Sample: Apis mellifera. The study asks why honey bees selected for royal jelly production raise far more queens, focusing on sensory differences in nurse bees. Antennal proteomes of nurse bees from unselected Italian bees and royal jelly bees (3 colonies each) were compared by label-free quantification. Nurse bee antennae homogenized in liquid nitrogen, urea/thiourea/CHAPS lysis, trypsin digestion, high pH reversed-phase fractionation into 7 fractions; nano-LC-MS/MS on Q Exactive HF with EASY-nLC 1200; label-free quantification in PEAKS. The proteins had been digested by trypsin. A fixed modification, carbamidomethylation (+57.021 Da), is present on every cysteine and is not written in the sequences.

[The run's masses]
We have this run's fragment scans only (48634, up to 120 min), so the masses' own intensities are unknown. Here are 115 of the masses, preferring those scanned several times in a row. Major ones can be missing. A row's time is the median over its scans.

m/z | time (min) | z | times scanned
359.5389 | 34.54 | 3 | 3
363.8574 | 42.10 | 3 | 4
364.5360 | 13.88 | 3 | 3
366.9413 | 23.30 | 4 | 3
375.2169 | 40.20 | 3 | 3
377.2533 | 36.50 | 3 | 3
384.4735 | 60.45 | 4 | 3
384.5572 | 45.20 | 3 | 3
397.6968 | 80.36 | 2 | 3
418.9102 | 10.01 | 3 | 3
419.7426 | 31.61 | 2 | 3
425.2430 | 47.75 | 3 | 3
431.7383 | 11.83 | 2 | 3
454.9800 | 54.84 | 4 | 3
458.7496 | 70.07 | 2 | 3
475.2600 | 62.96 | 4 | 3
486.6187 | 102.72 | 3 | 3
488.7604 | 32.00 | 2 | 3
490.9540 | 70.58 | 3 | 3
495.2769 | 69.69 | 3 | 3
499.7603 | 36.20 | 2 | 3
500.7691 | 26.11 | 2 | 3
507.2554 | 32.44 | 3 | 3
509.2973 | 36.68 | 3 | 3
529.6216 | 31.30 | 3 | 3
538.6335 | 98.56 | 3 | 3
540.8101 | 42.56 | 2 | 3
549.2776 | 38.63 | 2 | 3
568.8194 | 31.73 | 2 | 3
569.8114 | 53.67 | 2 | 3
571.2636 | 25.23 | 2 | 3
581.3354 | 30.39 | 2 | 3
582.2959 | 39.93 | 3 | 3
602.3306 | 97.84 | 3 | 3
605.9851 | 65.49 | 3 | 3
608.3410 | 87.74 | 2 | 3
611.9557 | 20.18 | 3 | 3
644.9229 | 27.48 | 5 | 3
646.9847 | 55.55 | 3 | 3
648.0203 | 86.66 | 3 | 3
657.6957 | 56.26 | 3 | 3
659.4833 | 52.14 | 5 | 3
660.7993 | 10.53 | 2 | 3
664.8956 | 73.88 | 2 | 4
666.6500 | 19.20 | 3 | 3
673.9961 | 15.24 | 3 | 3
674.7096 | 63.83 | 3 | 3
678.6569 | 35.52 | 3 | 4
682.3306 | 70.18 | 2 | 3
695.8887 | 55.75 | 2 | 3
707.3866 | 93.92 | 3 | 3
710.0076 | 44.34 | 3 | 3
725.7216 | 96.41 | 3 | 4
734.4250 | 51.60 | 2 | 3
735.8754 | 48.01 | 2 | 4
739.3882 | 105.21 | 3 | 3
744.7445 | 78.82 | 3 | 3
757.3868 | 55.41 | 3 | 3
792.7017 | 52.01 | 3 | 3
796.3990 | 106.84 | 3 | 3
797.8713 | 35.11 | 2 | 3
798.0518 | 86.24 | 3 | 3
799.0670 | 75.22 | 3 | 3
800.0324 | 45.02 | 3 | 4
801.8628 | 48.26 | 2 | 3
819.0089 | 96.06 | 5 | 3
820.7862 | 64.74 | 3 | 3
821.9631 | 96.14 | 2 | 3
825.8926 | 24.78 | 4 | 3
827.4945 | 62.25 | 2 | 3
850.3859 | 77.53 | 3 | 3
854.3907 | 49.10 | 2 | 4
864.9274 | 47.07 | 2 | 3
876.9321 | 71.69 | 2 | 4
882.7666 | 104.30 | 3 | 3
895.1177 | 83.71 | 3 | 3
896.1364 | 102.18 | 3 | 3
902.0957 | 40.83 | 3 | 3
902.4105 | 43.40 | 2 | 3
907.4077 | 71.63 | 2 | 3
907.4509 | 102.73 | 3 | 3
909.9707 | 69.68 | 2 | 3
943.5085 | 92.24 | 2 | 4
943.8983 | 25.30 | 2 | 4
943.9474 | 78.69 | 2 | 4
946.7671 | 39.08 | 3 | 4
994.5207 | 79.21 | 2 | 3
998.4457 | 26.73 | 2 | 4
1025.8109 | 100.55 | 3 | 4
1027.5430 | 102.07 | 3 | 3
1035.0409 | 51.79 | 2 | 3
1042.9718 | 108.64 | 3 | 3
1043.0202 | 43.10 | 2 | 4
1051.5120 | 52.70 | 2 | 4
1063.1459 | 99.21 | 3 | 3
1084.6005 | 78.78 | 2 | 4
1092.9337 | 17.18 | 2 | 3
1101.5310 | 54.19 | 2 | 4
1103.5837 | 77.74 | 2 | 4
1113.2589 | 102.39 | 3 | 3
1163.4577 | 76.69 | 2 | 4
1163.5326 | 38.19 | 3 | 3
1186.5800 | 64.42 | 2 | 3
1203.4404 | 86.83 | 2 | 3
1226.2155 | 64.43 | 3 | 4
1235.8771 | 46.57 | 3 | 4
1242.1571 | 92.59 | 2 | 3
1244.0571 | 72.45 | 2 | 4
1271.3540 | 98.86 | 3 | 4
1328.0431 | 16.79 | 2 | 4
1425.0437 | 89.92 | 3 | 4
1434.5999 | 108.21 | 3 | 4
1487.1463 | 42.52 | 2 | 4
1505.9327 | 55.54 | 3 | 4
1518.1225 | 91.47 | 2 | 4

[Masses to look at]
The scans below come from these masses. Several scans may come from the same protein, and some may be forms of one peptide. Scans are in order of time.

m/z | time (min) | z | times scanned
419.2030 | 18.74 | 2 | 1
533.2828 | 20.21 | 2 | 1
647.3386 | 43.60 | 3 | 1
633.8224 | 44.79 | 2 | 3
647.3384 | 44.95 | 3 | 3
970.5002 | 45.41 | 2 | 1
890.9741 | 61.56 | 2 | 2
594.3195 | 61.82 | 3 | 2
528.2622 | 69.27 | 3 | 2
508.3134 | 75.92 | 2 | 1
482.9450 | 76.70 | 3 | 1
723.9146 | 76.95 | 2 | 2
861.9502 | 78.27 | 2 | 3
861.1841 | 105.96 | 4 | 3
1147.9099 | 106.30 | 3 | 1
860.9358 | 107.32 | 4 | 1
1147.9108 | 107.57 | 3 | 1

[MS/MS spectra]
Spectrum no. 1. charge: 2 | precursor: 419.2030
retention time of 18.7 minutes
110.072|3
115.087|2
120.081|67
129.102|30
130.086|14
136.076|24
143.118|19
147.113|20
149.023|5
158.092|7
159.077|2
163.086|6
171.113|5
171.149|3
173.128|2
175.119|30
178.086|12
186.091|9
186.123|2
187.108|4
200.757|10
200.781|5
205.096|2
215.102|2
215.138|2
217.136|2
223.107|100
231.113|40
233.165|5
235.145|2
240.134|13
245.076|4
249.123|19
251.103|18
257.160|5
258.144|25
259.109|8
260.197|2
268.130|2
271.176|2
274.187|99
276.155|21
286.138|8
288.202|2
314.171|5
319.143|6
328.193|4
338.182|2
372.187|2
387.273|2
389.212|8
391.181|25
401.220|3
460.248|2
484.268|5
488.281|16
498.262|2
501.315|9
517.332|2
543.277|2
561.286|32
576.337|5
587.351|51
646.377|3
Suggested sequence: EFGIDEK - fairly high, 95%
Protein: Glucose-6-phosphate isomerase (551154, A0A7M7RA26)
Annotation:
120.08  F immonium
129.10  y_1-H2O
130.09  y_1-NH3
147.11  y_1
249.12  a_2
258.14  y_2-H2O
259.11  b_2-H2O
276.16  y_2
286.14  internal GID
391.18  y_3
543.28  y_5-H2O
561.29  y_5

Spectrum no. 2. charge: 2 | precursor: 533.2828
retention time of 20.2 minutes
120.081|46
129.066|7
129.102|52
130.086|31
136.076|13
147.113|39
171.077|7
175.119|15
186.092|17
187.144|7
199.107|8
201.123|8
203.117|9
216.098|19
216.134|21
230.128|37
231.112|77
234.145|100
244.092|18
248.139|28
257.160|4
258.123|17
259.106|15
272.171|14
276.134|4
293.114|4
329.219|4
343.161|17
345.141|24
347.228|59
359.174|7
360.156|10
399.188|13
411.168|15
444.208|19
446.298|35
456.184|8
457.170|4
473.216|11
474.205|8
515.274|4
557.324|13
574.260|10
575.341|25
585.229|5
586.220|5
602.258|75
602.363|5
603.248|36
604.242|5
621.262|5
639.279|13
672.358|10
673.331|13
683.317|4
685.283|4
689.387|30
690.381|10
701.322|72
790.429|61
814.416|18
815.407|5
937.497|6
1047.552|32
Suggested sequence: QFTNEVLSK - high, 99%
Protein: Glucose-6-phosphate isomerase (551154, A0A7M7RA26)
Annotation:
120.08  F immonium
129.10  y_1-H2O
130.09  y_1-NH3
147.11  y_1
201.12  internal LS
216.10  internal TN
216.13  y_2-H2O
234.15  y_2
244.09  internal NE
248.14  a_2
258.12  b_2-H2O
259.11  b_2-NH3
276.13  b_2
329.22  y_3-H2O
343.16  internal NEV
345.14  internal TNE
347.23  y_3
359.17  b_3-H2O
360.16  b_3-NH3
444.21  internal TNEV
446.30  y_4
473.22  b_4-H2O
557.32  y_5-H2O
575.34  y_5
602.26  b_5-H2O
672.36  y_6-NH3
689.39  y_6
701.32  b_6-H2O
790.43  y_7
814.42  b_7-H2O
937.50  y_8

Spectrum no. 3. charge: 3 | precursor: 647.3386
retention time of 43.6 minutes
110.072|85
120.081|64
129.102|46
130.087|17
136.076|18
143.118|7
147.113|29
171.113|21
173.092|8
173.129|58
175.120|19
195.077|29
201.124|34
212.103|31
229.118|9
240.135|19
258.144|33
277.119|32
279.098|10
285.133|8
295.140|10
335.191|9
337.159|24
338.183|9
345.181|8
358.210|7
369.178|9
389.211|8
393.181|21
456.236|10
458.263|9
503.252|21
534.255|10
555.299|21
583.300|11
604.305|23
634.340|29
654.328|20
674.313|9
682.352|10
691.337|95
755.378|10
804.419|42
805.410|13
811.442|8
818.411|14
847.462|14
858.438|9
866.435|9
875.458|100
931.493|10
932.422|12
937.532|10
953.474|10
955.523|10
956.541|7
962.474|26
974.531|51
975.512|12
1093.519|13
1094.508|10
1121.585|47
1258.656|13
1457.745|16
Suggested sequence: NPTAVAQHFVALSTNNQK - high, 99%
Protein: Glucose-6-phosphate isomerase (551154, A0A7M7RA26)
Annotation:
110.07  H immonium
120.08  F immonium
129.10  y_1-H2O
130.09  y_1-NH3
143.12  internal AV-CO
147.11  y_1
171.11  internal AV
173.09  internal TA
173.13  internal LS-CO
195.08  b_2-NH3
201.12  internal LS
212.10  b_2
258.14  y_2-NH3
285.13  internal HF
295.14  b_3-H2O
337.16  internal AQH
389.21  y_3
503.25  y_4
604.31  y_5
674.31  y_6-NH3
682.35  b_7
691.34  y_6
804.42  y_7
858.44  y_8-NH3
875.46  y_8
974.53  y_9
1121.59  y_10
1258.66  y_11
1457.75  y_13

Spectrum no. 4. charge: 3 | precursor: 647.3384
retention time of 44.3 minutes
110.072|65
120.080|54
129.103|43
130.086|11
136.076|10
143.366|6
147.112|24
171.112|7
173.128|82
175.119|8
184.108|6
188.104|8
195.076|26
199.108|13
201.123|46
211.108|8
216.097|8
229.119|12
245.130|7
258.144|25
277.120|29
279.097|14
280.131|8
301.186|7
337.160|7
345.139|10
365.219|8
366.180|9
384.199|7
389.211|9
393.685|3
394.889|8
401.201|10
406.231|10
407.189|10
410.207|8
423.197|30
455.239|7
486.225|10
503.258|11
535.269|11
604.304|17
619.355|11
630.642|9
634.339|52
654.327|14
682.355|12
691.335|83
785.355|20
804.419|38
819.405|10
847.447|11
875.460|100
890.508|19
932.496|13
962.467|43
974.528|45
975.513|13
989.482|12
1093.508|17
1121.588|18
Same precursor as scan 3. Recurring here: that scan's y_3, y_4, y_5, y_6, y_7, y_8, y_9 and y_10.
Suggested sequence: NPTAVAQHFVALSTNNQK - high, 99%
Protein: Glucose-6-phosphate isomerase (551154, A0A7M7RA26)
Annotation:
110.07  H immonium
120.08  F immonium
129.10  y_1-H2O
130.09  y_1-NH3
147.11  y_1
171.11  internal AV
173.13  internal LS-CO
184.11  a_2
188.10  internal TN-CO
195.08  b_2-NH3
199.11  internal PT
201.12  internal LS
216.10  internal TN
258.14  y_2-NH3
337.16  internal AQH
366.18  b_4-H2O
389.21  y_3
401.20  b_8-H2O^2
410.21  b_8^2
455.24  internal HFVA
486.23  y_4-NH3
503.26  y_4
604.30  y_5
682.36  b_7
691.34  y_6
804.42  y_7
819.41  b_8
875.46  y_8
974.53  y_9
1121.59  y_10

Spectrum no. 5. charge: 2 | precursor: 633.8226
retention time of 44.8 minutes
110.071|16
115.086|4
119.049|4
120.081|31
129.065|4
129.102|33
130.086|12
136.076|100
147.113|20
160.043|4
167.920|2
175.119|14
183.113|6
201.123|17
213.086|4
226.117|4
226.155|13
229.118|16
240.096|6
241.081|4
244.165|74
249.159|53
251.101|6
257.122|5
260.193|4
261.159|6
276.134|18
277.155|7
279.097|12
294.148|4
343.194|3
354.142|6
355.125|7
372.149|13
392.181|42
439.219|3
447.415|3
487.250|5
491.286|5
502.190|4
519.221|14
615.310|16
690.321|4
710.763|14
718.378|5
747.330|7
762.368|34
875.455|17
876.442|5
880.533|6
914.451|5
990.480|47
Suggested sequence: IYDLFQQDPK - high, 99%
Protein: Glucose-6-phosphate isomerase (551154, A0A7M7RA26)
Annotation:
120.08  F immonium
129.10  y_1-H2O
130.09  y_1-NH3
136.08  Y immonium
147.11  y_1
201.12  internal DL-CO
213.09  internal DP
226.16  y_2-H2O
229.12  internal DL
244.17  y_2
249.16  a_2
251.10  internal YD-CO
257.12  internal QQ
261.16  internal LF
276.13  internal FQ
277.16  b_2
279.10  internal YD
372.15  internal QQD
392.18  b_3
487.25  y_4
519.22  internal FQQD
615.31  y_5
762.37  y_6
875.46  y_7
990.48  y_8

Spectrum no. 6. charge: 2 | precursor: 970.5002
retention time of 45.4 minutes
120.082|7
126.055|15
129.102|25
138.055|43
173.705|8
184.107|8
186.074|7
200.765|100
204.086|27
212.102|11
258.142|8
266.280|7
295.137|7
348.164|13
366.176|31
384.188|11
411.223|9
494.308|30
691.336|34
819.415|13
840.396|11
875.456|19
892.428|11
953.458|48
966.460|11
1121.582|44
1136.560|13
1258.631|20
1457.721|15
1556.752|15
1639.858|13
Same neutral mass as scan 4, at another charge. The peaks in common include scan 4's b_8, y_6, y_8 and y_10.
Suggested sequence: NPTAVAQHFVALSTNNQK - fairly high, 90%
Protein: Glucose-6-phosphate isomerase (551154, A0A7M7RA26)
Annotation:
120.08  F immonium
129.10  y_1-H2O
184.11  a_2
212.10  b_2
258.14  y_2-NH3
295.14  b_3-H2O
366.18  b_4-H2O
384.19  b_4
691.34  y_6
819.42  b_8
875.46  y_8
966.46  b_9
1121.58  y_10
1136.56  b_11
1258.63  y_11
1457.72  y_13

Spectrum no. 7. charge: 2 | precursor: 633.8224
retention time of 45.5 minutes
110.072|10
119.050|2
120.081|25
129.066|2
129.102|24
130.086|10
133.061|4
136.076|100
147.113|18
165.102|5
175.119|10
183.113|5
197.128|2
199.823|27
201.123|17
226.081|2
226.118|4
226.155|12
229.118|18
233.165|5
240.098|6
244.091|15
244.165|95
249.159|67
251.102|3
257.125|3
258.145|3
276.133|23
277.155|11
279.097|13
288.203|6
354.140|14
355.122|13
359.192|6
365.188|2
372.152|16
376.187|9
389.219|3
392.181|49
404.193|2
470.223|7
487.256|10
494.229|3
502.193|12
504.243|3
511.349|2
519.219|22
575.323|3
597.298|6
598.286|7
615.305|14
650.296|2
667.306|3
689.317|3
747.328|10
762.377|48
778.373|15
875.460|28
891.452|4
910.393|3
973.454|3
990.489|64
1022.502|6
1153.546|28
Same precursor as scan 5. Recurring here: scan 5's b_2, b_3, y_1, y_2, y_5, y_6, y_7 and y_8.
Suggested sequence: IYDLFQQDPK - high, 99%
Protein: Glucose-6-phosphate isomerase (551154, A0A7M7RA26)
Annotation:
120.08  F immonium
129.10  y_1-H2O
130.09  y_1-NH3
136.08  Y immonium
147.11  y_1
201.12  internal DL-CO
226.16  y_2-H2O
229.12  internal DL
244.09  internal QD
244.17  y_2
249.16  a_2
251.10  internal YD-CO
257.13  internal QQ
276.13  internal FQ
277.16  b_2
279.10  internal YD
359.19  y_3
372.15  internal QQD
376.19  internal DLF
389.22  internal LFQ
392.18  b_3
404.19  internal FQQ
470.22  y_4-NH3
504.24  internal DLFQ
519.22  internal FQQD
597.30  y_5-H2O
598.29  y_5-NH3
615.31  y_5
762.38  y_6
875.46  y_7
973.45  y_8-NH3
990.49  y_8
1153.55  y_9

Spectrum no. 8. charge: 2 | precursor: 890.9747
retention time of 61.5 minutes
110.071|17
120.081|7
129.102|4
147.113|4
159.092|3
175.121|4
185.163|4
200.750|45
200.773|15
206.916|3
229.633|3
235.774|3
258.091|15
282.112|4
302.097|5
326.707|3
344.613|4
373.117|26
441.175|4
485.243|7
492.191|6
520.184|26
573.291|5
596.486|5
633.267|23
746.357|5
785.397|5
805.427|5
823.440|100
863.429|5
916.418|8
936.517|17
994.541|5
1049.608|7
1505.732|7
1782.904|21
Suggested sequence: LVPCDFIIPIQSHNK - fairly high, 90%
Protein: Glucose-6-phosphate isomerase (551154, A0A7M7RA26)
Annotation:
110.07  H immonium
120.08  F immonium
129.10  y_1-H2O
147.11  y_1
185.16  a_2
373.12  internal PCD
485.24  y_4
520.18  internal PCDF
633.27  internal PCDFI
746.36  internal PCDFII
805.43  y_7-H2O
823.44  y_7
936.52  y_8
1049.61  y_9

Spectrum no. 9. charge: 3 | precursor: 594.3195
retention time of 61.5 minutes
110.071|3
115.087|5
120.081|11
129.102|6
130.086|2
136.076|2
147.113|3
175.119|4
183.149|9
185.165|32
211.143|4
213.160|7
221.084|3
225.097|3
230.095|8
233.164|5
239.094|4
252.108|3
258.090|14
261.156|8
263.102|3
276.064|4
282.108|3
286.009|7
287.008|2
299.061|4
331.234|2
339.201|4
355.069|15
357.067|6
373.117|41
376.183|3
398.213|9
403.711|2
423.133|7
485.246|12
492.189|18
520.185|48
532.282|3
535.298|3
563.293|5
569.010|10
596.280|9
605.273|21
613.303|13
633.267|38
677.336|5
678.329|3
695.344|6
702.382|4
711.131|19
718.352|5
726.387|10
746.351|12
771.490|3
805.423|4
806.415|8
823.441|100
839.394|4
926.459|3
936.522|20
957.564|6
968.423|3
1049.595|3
The same neutral mass as scan 8, in a different charge state and at about the same time. Recurring here: scan 8's y_1, y_4, y_7 and y_8.
Suggested sequence: LVPCDFIIPIQSHNK - high, 99%
Protein: Glucose-6-phosphate isomerase (551154, A0A7M7RA26)
Annotation:
110.07  H immonium
120.08  F immonium
129.10  y_1-H2O
130.09  y_1-NH3
147.11  y_1
185.17  a_2
213.16  b_2
261.16  y_2
339.20  internal PIQ
373.12  internal PCD
376.18  internal DFI
398.21  y_3
403.71  y_7-NH3^2
423.13  internal CDF
485.25  y_4
520.19  internal PCDF
563.29  internal PIQSH
596.28  y_5-NH3
613.30  y_5
633.27  internal PCDFI
677.34  internal PIQSHN
726.39  y_6
746.35  internal PCDFII
805.42  y_7-H2O
806.42  y_7-NH3
823.44  y_7
936.52  y_8

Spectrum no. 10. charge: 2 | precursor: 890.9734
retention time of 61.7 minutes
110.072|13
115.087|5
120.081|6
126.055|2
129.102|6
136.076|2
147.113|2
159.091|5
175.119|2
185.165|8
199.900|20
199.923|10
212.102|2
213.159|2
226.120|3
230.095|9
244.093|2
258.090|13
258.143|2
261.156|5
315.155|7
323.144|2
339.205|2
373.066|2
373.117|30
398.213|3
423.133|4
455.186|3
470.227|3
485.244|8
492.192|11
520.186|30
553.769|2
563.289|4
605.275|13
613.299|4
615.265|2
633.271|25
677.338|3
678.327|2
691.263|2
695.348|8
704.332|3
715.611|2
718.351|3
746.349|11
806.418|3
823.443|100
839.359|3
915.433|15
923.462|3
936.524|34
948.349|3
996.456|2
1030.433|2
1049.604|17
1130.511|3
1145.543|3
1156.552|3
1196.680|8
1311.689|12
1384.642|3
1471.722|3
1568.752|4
Same precursor as scan 8 and at about the same time. Shared peaks include that scan's y_1, y_4, y_7, y_8 and y_9.
Suggested sequence: LVPCDFIIPIQSHNK - high, 99%
Protein: Glucose-6-phosphate isomerase (551154, A0A7M7RA26)
Annotation:
110.07  H immonium
120.08  F immonium
129.10  y_1-H2O
147.11  y_1
185.17  a_2
213.16  b_2
230.10  internal PC-CO
258.09  internal PC
261.16  y_2
373.12  internal PCD
398.21  y_3
423.13  internal CDF
485.24  y_4
520.19  internal PCDF
563.29  internal PIQSH
613.30  y_5
633.27  internal PCDFI
677.34  internal PIQSHN
746.35  internal PCDFII
806.42  y_7-NH3
823.44  y_7
936.52  y_8
1049.60  y_9
1196.68  y_10
1311.69  y_11
1471.72  y_12

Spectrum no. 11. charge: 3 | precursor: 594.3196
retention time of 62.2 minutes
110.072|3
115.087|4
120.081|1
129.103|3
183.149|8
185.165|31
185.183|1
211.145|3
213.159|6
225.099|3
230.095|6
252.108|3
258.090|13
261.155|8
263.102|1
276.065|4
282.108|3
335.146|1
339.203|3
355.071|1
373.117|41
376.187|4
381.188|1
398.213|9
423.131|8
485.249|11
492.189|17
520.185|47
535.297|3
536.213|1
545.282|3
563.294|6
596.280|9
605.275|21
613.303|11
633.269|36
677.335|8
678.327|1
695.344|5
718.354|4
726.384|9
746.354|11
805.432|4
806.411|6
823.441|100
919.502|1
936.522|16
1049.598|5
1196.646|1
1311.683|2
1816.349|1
The same precursor as scan 9. Shared peaks include that scan's b_2, y_2, y_3, y_4, y_5, y_6, y_7 and y_8.
Suggested sequence: LVPCDFIIPIQSHNK - high, 99%
Protein: Glucose-6-phosphate isomerase (551154, A0A7M7RA26)
Annotation:
110.07  H immonium
120.08  F immonium
129.10  y_1-H2O
183.15  internal IP-CO
185.17  a_2
211.15  internal IP
213.16  b_2
225.10  internal SH
230.10  internal PC-CO
252.11  internal HN
258.09  internal PC
261.16  y_2
263.10  internal DF
276.07  internal CD
339.20  internal PIQ
373.12  internal PCD
376.19  internal DFI
381.19  y_3-NH3
398.21  y_3
423.13  internal CDF
485.25  y_4
520.19  internal PCDF
536.21  internal CDFI
563.29  internal PIQSH
596.28  y_5-NH3
613.30  y_5
633.27  internal PCDFI
677.34  internal PIQSHN
726.38  y_6
746.35  internal PCDFII
805.43  y_7-H2O
806.41  y_7-NH3
823.44  y_7
919.50  y_8-NH3
936.52  y_8
1049.60  y_9
1311.68  y_11

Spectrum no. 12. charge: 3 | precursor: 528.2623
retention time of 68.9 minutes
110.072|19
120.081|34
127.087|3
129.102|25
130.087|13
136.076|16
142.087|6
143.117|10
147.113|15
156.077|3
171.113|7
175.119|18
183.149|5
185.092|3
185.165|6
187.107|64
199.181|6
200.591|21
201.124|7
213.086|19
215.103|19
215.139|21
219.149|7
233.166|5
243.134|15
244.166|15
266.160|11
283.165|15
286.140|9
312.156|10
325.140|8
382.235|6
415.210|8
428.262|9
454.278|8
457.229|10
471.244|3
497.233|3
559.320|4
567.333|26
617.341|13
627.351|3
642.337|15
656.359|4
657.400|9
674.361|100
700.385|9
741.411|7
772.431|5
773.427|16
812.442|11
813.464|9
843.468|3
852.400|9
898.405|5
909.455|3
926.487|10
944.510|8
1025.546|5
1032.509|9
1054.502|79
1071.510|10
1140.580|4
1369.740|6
Suggested sequence: DVMPDVNAVLNHMK - high, 99%
Protein: Glucose-6-phosphate isomerase (551154, A0A7M7RA26)
Annotation:
110.07  H immonium
129.10  y_1-H2O
130.09  y_1-NH3
147.11  y_1
187.11  a_2
215.10  b_2
312.16  internal PDV
415.21  y_3
497.23  internal PDVNA
642.34  y_5
741.41  y_6
812.44  y_7
909.46  y_8-NH3
926.49  y_8
1025.55  y_9
1140.58  y_10
Likely interfering peptide: VFFDMTADTKPVGR/3 at m/z 528.60, with y_1 175.12, y_4 428.26, y_6 657.40, y_7 772.43, y_8 843.47, y_9 944.51

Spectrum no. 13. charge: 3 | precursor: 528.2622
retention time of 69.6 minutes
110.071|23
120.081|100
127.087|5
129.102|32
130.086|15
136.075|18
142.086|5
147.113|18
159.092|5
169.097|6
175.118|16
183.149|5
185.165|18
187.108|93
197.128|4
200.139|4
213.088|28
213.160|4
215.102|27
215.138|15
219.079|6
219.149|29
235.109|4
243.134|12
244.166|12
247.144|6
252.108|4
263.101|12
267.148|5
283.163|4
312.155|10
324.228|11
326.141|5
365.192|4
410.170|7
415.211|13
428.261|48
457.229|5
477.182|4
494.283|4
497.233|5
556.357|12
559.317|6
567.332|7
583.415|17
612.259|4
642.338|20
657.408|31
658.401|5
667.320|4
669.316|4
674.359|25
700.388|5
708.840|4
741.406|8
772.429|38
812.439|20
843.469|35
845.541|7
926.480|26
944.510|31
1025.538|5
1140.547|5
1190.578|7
Same precursor as scan 12. Recurring here: that scan's b_2, y_1, y_3, y_5, y_6, y_7, y_8 and y_9.
Suggested sequence: DVMPDVNAVLNHMK - high, 99%
Protein: Glucose-6-phosphate isomerase (551154, A0A7M7RA26)
Annotation:
110.07  H immonium
129.10  y_1-H2O
130.09  y_1-NH3
147.11  y_1
187.11  a_2
215.10  b_2
312.16  internal PDV
365.19  internal LNH
415.21  y_3
497.23  internal PDVNA
642.34  y_5
741.41  y_6
812.44  y_7
926.48  y_8
1025.54  y_9

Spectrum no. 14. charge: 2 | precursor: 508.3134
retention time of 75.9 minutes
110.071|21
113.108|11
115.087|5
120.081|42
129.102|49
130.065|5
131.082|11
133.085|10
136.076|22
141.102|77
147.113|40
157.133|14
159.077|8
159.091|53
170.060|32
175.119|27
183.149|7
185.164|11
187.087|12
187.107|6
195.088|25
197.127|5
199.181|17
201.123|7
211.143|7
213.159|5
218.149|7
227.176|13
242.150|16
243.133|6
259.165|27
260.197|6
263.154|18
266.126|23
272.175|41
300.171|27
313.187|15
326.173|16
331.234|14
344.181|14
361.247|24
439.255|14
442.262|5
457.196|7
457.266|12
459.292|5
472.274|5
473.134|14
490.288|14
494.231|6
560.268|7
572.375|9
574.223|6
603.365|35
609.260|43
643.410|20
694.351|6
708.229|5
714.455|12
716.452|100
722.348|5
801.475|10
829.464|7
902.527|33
Suggested sequence: IWLLETLK - high, 99%
Protein: Glucose-6-phosphate isomerase (551154, A0A7M7RA26)
Annotation:
129.10  y_1-H2O
147.11  y_1
159.09  W immonium
260.20  y_2
272.18  a_2
300.17  b_2
326.17  internal LET-H2O
344.18  internal LET
361.25  y_3
457.27  internal LLET
472.27  y_4-H2O
490.29  y_4
603.37  y_5
716.45  y_6
902.53  y_7
Likely interfering peptide: GHALDDLSAALQLAK/3 at m/z 508.28, with b_2 195.09, y_2 218.15, b_3 266.13, y_3 331.23, y_4 459.29, y_5 572.38, b_6 609.26, y_6 643.41, y_7 714.46, b_7 722.35

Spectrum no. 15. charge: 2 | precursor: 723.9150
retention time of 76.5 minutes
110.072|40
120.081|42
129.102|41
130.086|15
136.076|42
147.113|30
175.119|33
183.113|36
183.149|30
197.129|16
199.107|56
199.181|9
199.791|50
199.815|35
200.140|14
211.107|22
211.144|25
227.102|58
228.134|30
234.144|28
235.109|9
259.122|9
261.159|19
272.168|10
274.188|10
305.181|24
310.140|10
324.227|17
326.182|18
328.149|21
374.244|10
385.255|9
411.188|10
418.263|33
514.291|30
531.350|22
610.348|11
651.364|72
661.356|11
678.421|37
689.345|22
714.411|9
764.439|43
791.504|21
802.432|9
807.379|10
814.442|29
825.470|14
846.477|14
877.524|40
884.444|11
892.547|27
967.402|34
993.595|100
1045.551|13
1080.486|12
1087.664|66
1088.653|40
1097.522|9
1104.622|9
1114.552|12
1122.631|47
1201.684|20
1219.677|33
Suggested sequence: LNPETTLFIIASK - high, 99%
Protein: Glucose-6-phosphate isomerase (551154, A0A7M7RA26)
Annotation:
120.08  F immonium
129.10  y_1-H2O
130.09  y_1-NH3
147.11  y_1
200.14  a_2
211.11  b_2-NH3
228.13  b_2
234.14  y_2
305.18  y_3
310.14  internal PET-H2O
328.15  internal PET
374.24  internal LFI
418.26  y_4
531.35  y_5
610.35  y_11^2
678.42  y_6
689.35  internal PETTLF
791.50  y_7
892.55  y_8
993.60  y_9
1104.62  y_10-H2O
1122.63  y_10
1201.68  y_11-H2O
Likely interfering peptide: AAVNAGHADCIPILLHEIPR/3 at m/z 723.05, with y_1 175.12, y_3 385.26, y_6 764.44, y_7 877.52, b_10 967.40, b_11 1080.49, y_9 1087.66

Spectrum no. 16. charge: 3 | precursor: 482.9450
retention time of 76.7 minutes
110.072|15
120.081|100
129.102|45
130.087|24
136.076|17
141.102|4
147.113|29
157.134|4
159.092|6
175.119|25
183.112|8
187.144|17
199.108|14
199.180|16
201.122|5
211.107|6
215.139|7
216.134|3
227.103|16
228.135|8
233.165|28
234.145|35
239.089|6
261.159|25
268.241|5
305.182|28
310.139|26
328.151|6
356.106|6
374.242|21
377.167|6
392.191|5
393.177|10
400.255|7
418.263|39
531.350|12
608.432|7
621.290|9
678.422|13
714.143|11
The same neutral mass as scan 15, in a different charge state and at about the same time. Shared peaks include that scan's b_2, y_1, y_2, y_3, y_4, y_5 and y_6.
Suggested sequence: LNPETTLFIIASK - high, 99%
Protein: Glucose-6-phosphate isomerase (551154, A0A7M7RA26)
Annotation:
120.08  F immonium
129.10  y_1-H2O
130.09  y_1-NH3
147.11  y_1
187.14  internal TL-CO
199.11  internal PE-CO
201.12  y_4-NH3^2
211.11  b_2-NH3
215.14  internal TL
216.13  y_2-H2O
227.10  internal PE
228.14  b_2
233.17  internal LF-CO
234.15  y_2
261.16  internal LF
305.18  y_3
310.14  internal PET-H2O
328.15  internal PET
374.24  internal LFI
400.26  y_4-H2O
418.26  y_4
531.35  y_5
678.42  y_6

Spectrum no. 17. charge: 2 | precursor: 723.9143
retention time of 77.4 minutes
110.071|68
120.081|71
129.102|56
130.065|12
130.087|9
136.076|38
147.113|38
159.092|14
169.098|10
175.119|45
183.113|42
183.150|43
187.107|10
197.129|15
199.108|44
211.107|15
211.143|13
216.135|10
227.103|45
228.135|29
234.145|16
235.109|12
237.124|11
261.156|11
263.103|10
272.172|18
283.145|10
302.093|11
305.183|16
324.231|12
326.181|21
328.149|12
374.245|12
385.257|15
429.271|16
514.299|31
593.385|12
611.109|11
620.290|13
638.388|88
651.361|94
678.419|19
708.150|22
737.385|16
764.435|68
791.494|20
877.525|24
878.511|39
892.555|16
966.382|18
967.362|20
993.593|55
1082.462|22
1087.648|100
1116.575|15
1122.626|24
The same neutral mass as scan 16, in a different charge state. Shared peaks include that scan's b_2, y_1, y_2, y_3 and y_6.
Suggested sequence: LNPETTLFIIASK - high, 99%
Protein: Glucose-6-phosphate isomerase (551154, A0A7M7RA26)
Annotation:
120.08  F immonium
129.10  y_1-H2O
130.09  y_1-NH3
147.11  y_1
211.11  b_2-NH3
216.14  y_2-H2O
228.14  b_2
234.15  y_2
305.18  y_3
328.15  internal PET
374.25  internal LFI
678.42  y_6
791.49  y_7
892.56  y_8
993.59  y_9
1122.63  y_10

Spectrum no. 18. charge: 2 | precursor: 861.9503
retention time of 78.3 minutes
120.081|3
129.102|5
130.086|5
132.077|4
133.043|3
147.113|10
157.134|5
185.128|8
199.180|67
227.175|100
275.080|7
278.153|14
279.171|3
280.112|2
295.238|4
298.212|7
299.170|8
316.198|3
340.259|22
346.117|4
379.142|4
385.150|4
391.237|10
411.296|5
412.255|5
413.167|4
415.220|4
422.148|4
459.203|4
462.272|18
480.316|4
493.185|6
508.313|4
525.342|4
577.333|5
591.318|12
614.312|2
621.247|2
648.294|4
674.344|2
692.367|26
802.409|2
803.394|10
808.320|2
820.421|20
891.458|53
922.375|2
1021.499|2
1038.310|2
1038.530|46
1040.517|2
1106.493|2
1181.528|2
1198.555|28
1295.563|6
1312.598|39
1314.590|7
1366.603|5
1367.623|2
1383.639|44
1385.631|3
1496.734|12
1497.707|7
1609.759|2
Suggested sequence: ILLANCFAQTEALMK - high, 99%
Protein: Glucose-6-phosphate isomerase (551154, A0A7M7RA26)
Annotation:
120.08  F immonium
129.10  y_1-H2O
130.09  y_1-NH3
133.04  C(cam) immonium
147.11  y_1
157.13  internal LA-CO
185.13  internal LA
199.18  a_2
227.18  b_2
275.08  internal NC
278.15  y_2
298.21  internal LLA
299.17  internal LAN
340.26  b_3
346.12  internal ANC
379.14  internal CFA
391.24  y_3
411.30  b_4
412.26  internal LLAN
415.22  internal TEAL
422.15  internal NCF
459.20  internal LANC
462.27  y_4
493.19  internal ANCF
508.31  b_5-NH3
525.34  b_5
591.32  y_5
648.29  y_11-NH3^2
692.37  y_6
802.41  y_7-H2O
803.39  y_7-NH3
820.42  y_7
891.46  y_8
1021.50  y_9-NH3
1038.53  y_9
1181.53  y_10-NH3
1198.56  y_10
1295.56  y_11-NH3
1312.60  y_11
1366.60  y_12-NH3
1383.64  y_12
1496.73  y_13

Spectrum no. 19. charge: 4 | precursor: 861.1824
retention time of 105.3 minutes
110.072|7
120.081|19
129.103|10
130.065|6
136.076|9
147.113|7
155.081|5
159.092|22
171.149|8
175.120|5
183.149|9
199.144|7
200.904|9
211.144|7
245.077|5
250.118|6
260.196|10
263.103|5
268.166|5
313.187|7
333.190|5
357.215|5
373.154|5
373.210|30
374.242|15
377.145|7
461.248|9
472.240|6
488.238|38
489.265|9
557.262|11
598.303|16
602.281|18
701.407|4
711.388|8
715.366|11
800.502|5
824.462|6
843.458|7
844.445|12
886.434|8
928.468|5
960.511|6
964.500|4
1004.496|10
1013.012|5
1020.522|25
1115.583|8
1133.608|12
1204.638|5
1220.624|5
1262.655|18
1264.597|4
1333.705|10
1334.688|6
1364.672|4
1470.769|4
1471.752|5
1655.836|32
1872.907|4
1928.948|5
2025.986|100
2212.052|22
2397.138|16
Suggested sequence: VVNYTTGPIVWGEPGTN[+0.9840]GQHAFYQLLHQGTR - medium, 70%; else VVNYTTGPIVWGEPGTNGQHAFYQLLHQGTR selected as M+1 - very low, 15%
Protein: Glucose-6-phosphate isomerase (551154, A0A7M7RA26)
Annotation, assuming the first:
110.07  H immonium
120.08  F immonium
136.08  Y immonium
155.08  internal GP
159.09  W immonium
171.15  a_2
175.12  y_1
183.15  internal PI-CO
199.14  b_2
211.14  internal PI
268.17  internal GPI
313.19  b_3
333.19  y_3
373.15  internal WGE
461.25  y_4
598.30  y_5
711.39  y_6
824.46  y_7
928.47  b_9-NH3
1004.50  y_18-H2O^2
1115.58  y_9
1262.66  y_10
1333.71  y_11
1470.77  y_12
1655.84  y_14
1928.95  y_17
2025.99  y_18
2212.05  y_20

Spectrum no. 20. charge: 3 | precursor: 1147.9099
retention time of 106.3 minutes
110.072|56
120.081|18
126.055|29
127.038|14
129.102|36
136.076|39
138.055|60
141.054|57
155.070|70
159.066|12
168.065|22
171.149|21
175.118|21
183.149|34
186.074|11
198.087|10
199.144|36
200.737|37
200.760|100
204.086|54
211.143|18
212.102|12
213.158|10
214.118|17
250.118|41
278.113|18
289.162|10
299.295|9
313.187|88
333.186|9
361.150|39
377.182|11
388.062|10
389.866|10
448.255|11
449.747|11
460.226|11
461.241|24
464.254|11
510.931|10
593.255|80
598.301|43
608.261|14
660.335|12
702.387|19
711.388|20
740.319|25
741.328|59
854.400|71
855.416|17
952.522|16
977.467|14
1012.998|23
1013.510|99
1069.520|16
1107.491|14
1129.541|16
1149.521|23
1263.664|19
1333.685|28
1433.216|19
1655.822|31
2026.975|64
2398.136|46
Suggested sequence: VVNYTTGPIVWGEPGTN[+0.9840]GQHAFYQLLHQGTR - medium, 70%; else VVNYTTGPIVWGEPGTNGQHAFYQLLHQGTR selected as M+1 - very low, 5%
Protein: Glucose-6-phosphate isomerase (551154, A0A7M7RA26), if the peptide is right
Annotation, assuming the first:
110.07  H immonium
120.08  F immonium
136.08  Y immonium
171.15  a_2
175.12  y_1
199.14  b_2
313.19  b_3
333.19  y_3
377.18  internal VNY
461.24  y_4
598.30  y_5
660.34  b_6-H2O
711.39  y_6
952.52  y_8
1013.51  y_18^2
1069.52  y_19-NH3^2
1333.69  y_11
1433.22  y_26^2
1655.82  y_14
2398.14  y_21

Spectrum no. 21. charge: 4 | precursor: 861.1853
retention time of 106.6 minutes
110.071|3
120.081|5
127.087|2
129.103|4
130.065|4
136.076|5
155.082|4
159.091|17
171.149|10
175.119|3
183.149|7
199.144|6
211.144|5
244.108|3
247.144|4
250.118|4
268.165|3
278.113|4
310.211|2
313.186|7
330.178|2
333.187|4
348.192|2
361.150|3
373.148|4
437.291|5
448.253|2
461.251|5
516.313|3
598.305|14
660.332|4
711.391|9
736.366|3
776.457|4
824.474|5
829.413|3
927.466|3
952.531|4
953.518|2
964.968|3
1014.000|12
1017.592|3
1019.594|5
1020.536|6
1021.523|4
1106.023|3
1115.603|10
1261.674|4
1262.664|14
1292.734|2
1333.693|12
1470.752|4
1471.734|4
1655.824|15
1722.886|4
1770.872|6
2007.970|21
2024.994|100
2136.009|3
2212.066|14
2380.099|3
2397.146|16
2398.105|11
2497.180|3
Suggested sequence: VVNYTTGPIVWGEPGTNGQHAFYQLLHQGTR selected as M+1 - medium, 80%; else VVNYTTGPIVWGEPGTN[+0.9840]GQHAFYQLLHQGTR - very low, 20%
Protein: Glucose-6-phosphate isomerase (551154, A0A7M7RA26)
Annotation, assuming the first:
110.07  H immonium
120.08  F immonium
127.09  internal GP-CO
136.08  Y immonium
155.08  internal GP
159.09  W immonium
171.15  a_2
175.12  y_1
183.15  internal PI-CO
199.14  b_2
211.14  internal PI
244.11  internal WG
250.12  internal NY-CO
268.17  internal GPI
278.11  internal NY
310.21  internal PIV
313.19  b_3
333.19  y_3
373.15  internal WGE
461.25  y_4
598.31  y_5
660.33  b_6-H2O
711.39  y_6
824.47  y_7
927.47  y_16-NH3^2
952.53  y_8
1106.02  y_20^2
1115.60  y_9
1262.66  y_10
1333.69  y_11
1470.75  y_12
1655.82  y_14
2007.97  y_18-NH3
2024.99  y_18
2136.01  y_19-H2O
2380.10  y_21-NH3
2397.15  y_21

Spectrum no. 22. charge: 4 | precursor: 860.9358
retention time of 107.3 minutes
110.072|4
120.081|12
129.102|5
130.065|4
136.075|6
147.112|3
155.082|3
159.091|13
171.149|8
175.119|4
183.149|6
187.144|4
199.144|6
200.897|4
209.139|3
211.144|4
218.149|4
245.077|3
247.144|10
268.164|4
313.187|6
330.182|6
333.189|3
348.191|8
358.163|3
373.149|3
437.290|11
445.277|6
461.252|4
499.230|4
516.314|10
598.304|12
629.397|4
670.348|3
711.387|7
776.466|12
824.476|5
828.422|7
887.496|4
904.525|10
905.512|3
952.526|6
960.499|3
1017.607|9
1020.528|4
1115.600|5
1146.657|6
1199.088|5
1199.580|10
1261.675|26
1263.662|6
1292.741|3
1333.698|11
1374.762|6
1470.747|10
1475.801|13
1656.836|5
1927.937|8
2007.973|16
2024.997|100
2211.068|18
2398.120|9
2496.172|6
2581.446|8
Suggested sequence: VVNYTTGPIVWGEPGTNGQHAFYQLLHQGTR - high, 99%
Protein: Glucose-6-phosphate isomerase (551154, A0A7M7RA26)
Annotation:
110.07  H immonium
120.08  F immonium
136.08  Y immonium
155.08  internal GP
159.09  W immonium
171.15  a_2
175.12  y_1
183.15  internal PI-CO
199.14  b_2
211.14  internal PI
268.16  internal GPI
313.19  b_3
333.19  y_3
373.15  internal WGE
461.25  y_4
598.30  y_5
711.39  y_6
824.48  y_7
828.42  y_14^2
952.53  y_8
1115.60  y_9
1199.09  y_21^2
1199.58  y_21^2 13C
1333.70  y_11
1470.75  y_12
1927.94  y_17
2007.97  y_18-NH3
2025.00  y_18
2211.07  y_20
2496.17  y_22

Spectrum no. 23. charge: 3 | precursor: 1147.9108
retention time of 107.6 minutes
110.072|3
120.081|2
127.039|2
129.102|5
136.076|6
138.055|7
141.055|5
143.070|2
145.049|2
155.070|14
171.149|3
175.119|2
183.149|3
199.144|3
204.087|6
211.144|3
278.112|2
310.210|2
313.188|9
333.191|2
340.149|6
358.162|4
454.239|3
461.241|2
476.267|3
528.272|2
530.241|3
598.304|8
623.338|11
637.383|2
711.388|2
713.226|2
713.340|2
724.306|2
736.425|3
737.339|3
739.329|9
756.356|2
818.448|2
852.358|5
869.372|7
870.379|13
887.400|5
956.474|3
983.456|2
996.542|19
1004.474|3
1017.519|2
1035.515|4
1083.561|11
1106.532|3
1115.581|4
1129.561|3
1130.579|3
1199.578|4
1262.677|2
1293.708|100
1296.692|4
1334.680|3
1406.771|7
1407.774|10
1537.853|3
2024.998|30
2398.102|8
Suggested sequence: VVNYTTGPIVWGEPGTNGQHAFYQLLHQGTR selected as M+1 - low, 60%; else VVNYTTGPIVWGEPGTN[+0.9840]GQHAFYQLLHQGTR - very low, 25%
Protein: Glucose-6-phosphate isomerase (551154, A0A7M7RA26)
Annotation, assuming the first:
110.07  H immonium
120.08  F immonium
136.08  Y immonium
171.15  a_2
175.12  y_1
199.14  b_2
310.21  internal PIV
313.19  b_3
333.19  y_3
461.24  y_4
598.30  y_5
711.39  y_6
1004.47  y_18-NH3^2
1115.58  y_9
1262.68  y_10
2025.00  y_18

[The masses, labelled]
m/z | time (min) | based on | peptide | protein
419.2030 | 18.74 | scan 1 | EFGIDEK | Glucose-6-phosphate isomerase (A0A7M7RA26)
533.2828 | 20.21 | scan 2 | QFTNEVLSK | Glucose-6-phosphate isomerase (A0A7M7RA26)
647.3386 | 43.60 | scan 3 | NPTAVAQHFVALSTNNQK | Glucose-6-phosphate isomerase (A0A7M7RA26)
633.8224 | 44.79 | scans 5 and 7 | IYDLFQQDPK | Glucose-6-phosphate isomerase (A0A7M7RA26)
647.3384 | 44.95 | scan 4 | NPTAVAQHFVALSTNNQK | Glucose-6-phosphate isomerase (A0A7M7RA26)
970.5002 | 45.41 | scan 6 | NPTAVAQHFVALSTNNQK | Glucose-6-phosphate isomerase (A0A7M7RA26)
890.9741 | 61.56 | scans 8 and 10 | LVPCDFIIPIQSHNK | Glucose-6-phosphate isomerase (A0A7M7RA26)
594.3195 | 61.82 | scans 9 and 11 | LVPCDFIIPIQSHNK | Glucose-6-phosphate isomerase (A0A7M7RA26)
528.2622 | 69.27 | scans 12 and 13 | DVMPDVNAVLNHMK | Glucose-6-phosphate isomerase (A0A7M7RA26)
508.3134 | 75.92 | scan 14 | IWLLETLK | Glucose-6-phosphate isomerase (A0A7M7RA26)
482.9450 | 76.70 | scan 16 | LNPETTLFIIASK | Glucose-6-phosphate isomerase (A0A7M7RA26)
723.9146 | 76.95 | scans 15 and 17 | LNPETTLFIIASK | Glucose-6-phosphate isomerase (A0A7M7RA26)
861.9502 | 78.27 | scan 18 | ILLANCFAQTEALMK | Glucose-6-phosphate isomerase (A0A7M7RA26)
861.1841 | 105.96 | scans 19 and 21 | VVNYTTGPIVWGEPGTNGQHAFYQLLHQGTR selected as M+1 (uncertain) | Glucose-6-phosphate isomerase (A0A7M7RA26)
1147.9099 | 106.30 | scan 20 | VVNYTTGPIVWGEPGTN[+0.9840]GQHAFYQLLHQGTR (uncertain) | Glucose-6-phosphate isomerase (A0A7M7RA26), if the peptide is right
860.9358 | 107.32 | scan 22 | VVNYTTGPIVWGEPGTNGQHAFYQLLHQGTR | Glucose-6-phosphate isomerase (A0A7M7RA26)
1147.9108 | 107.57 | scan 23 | VVNYTTGPIVWGEPGTNGQHAFYQLLHQGTR selected as M+1 (uncertain) | Glucose-6-phosphate isomerase (A0A7M7RA26)

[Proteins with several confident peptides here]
- Scans 1, 2, 3, 4, 5, 6, 7, 8, 9, 10, 11, 12, 13, 14, 15, 16, 17, 18, 19, 21, 22 and 23: 10 peptides of Glucose-6-phosphate isomerase (551154, A0A7M7RA26). These scans cover residues 29-38, 121-143, 202-214, 230-255, 258-264, 373-418 and 427-441 of its 557 residues. Scan 20 may belong here too.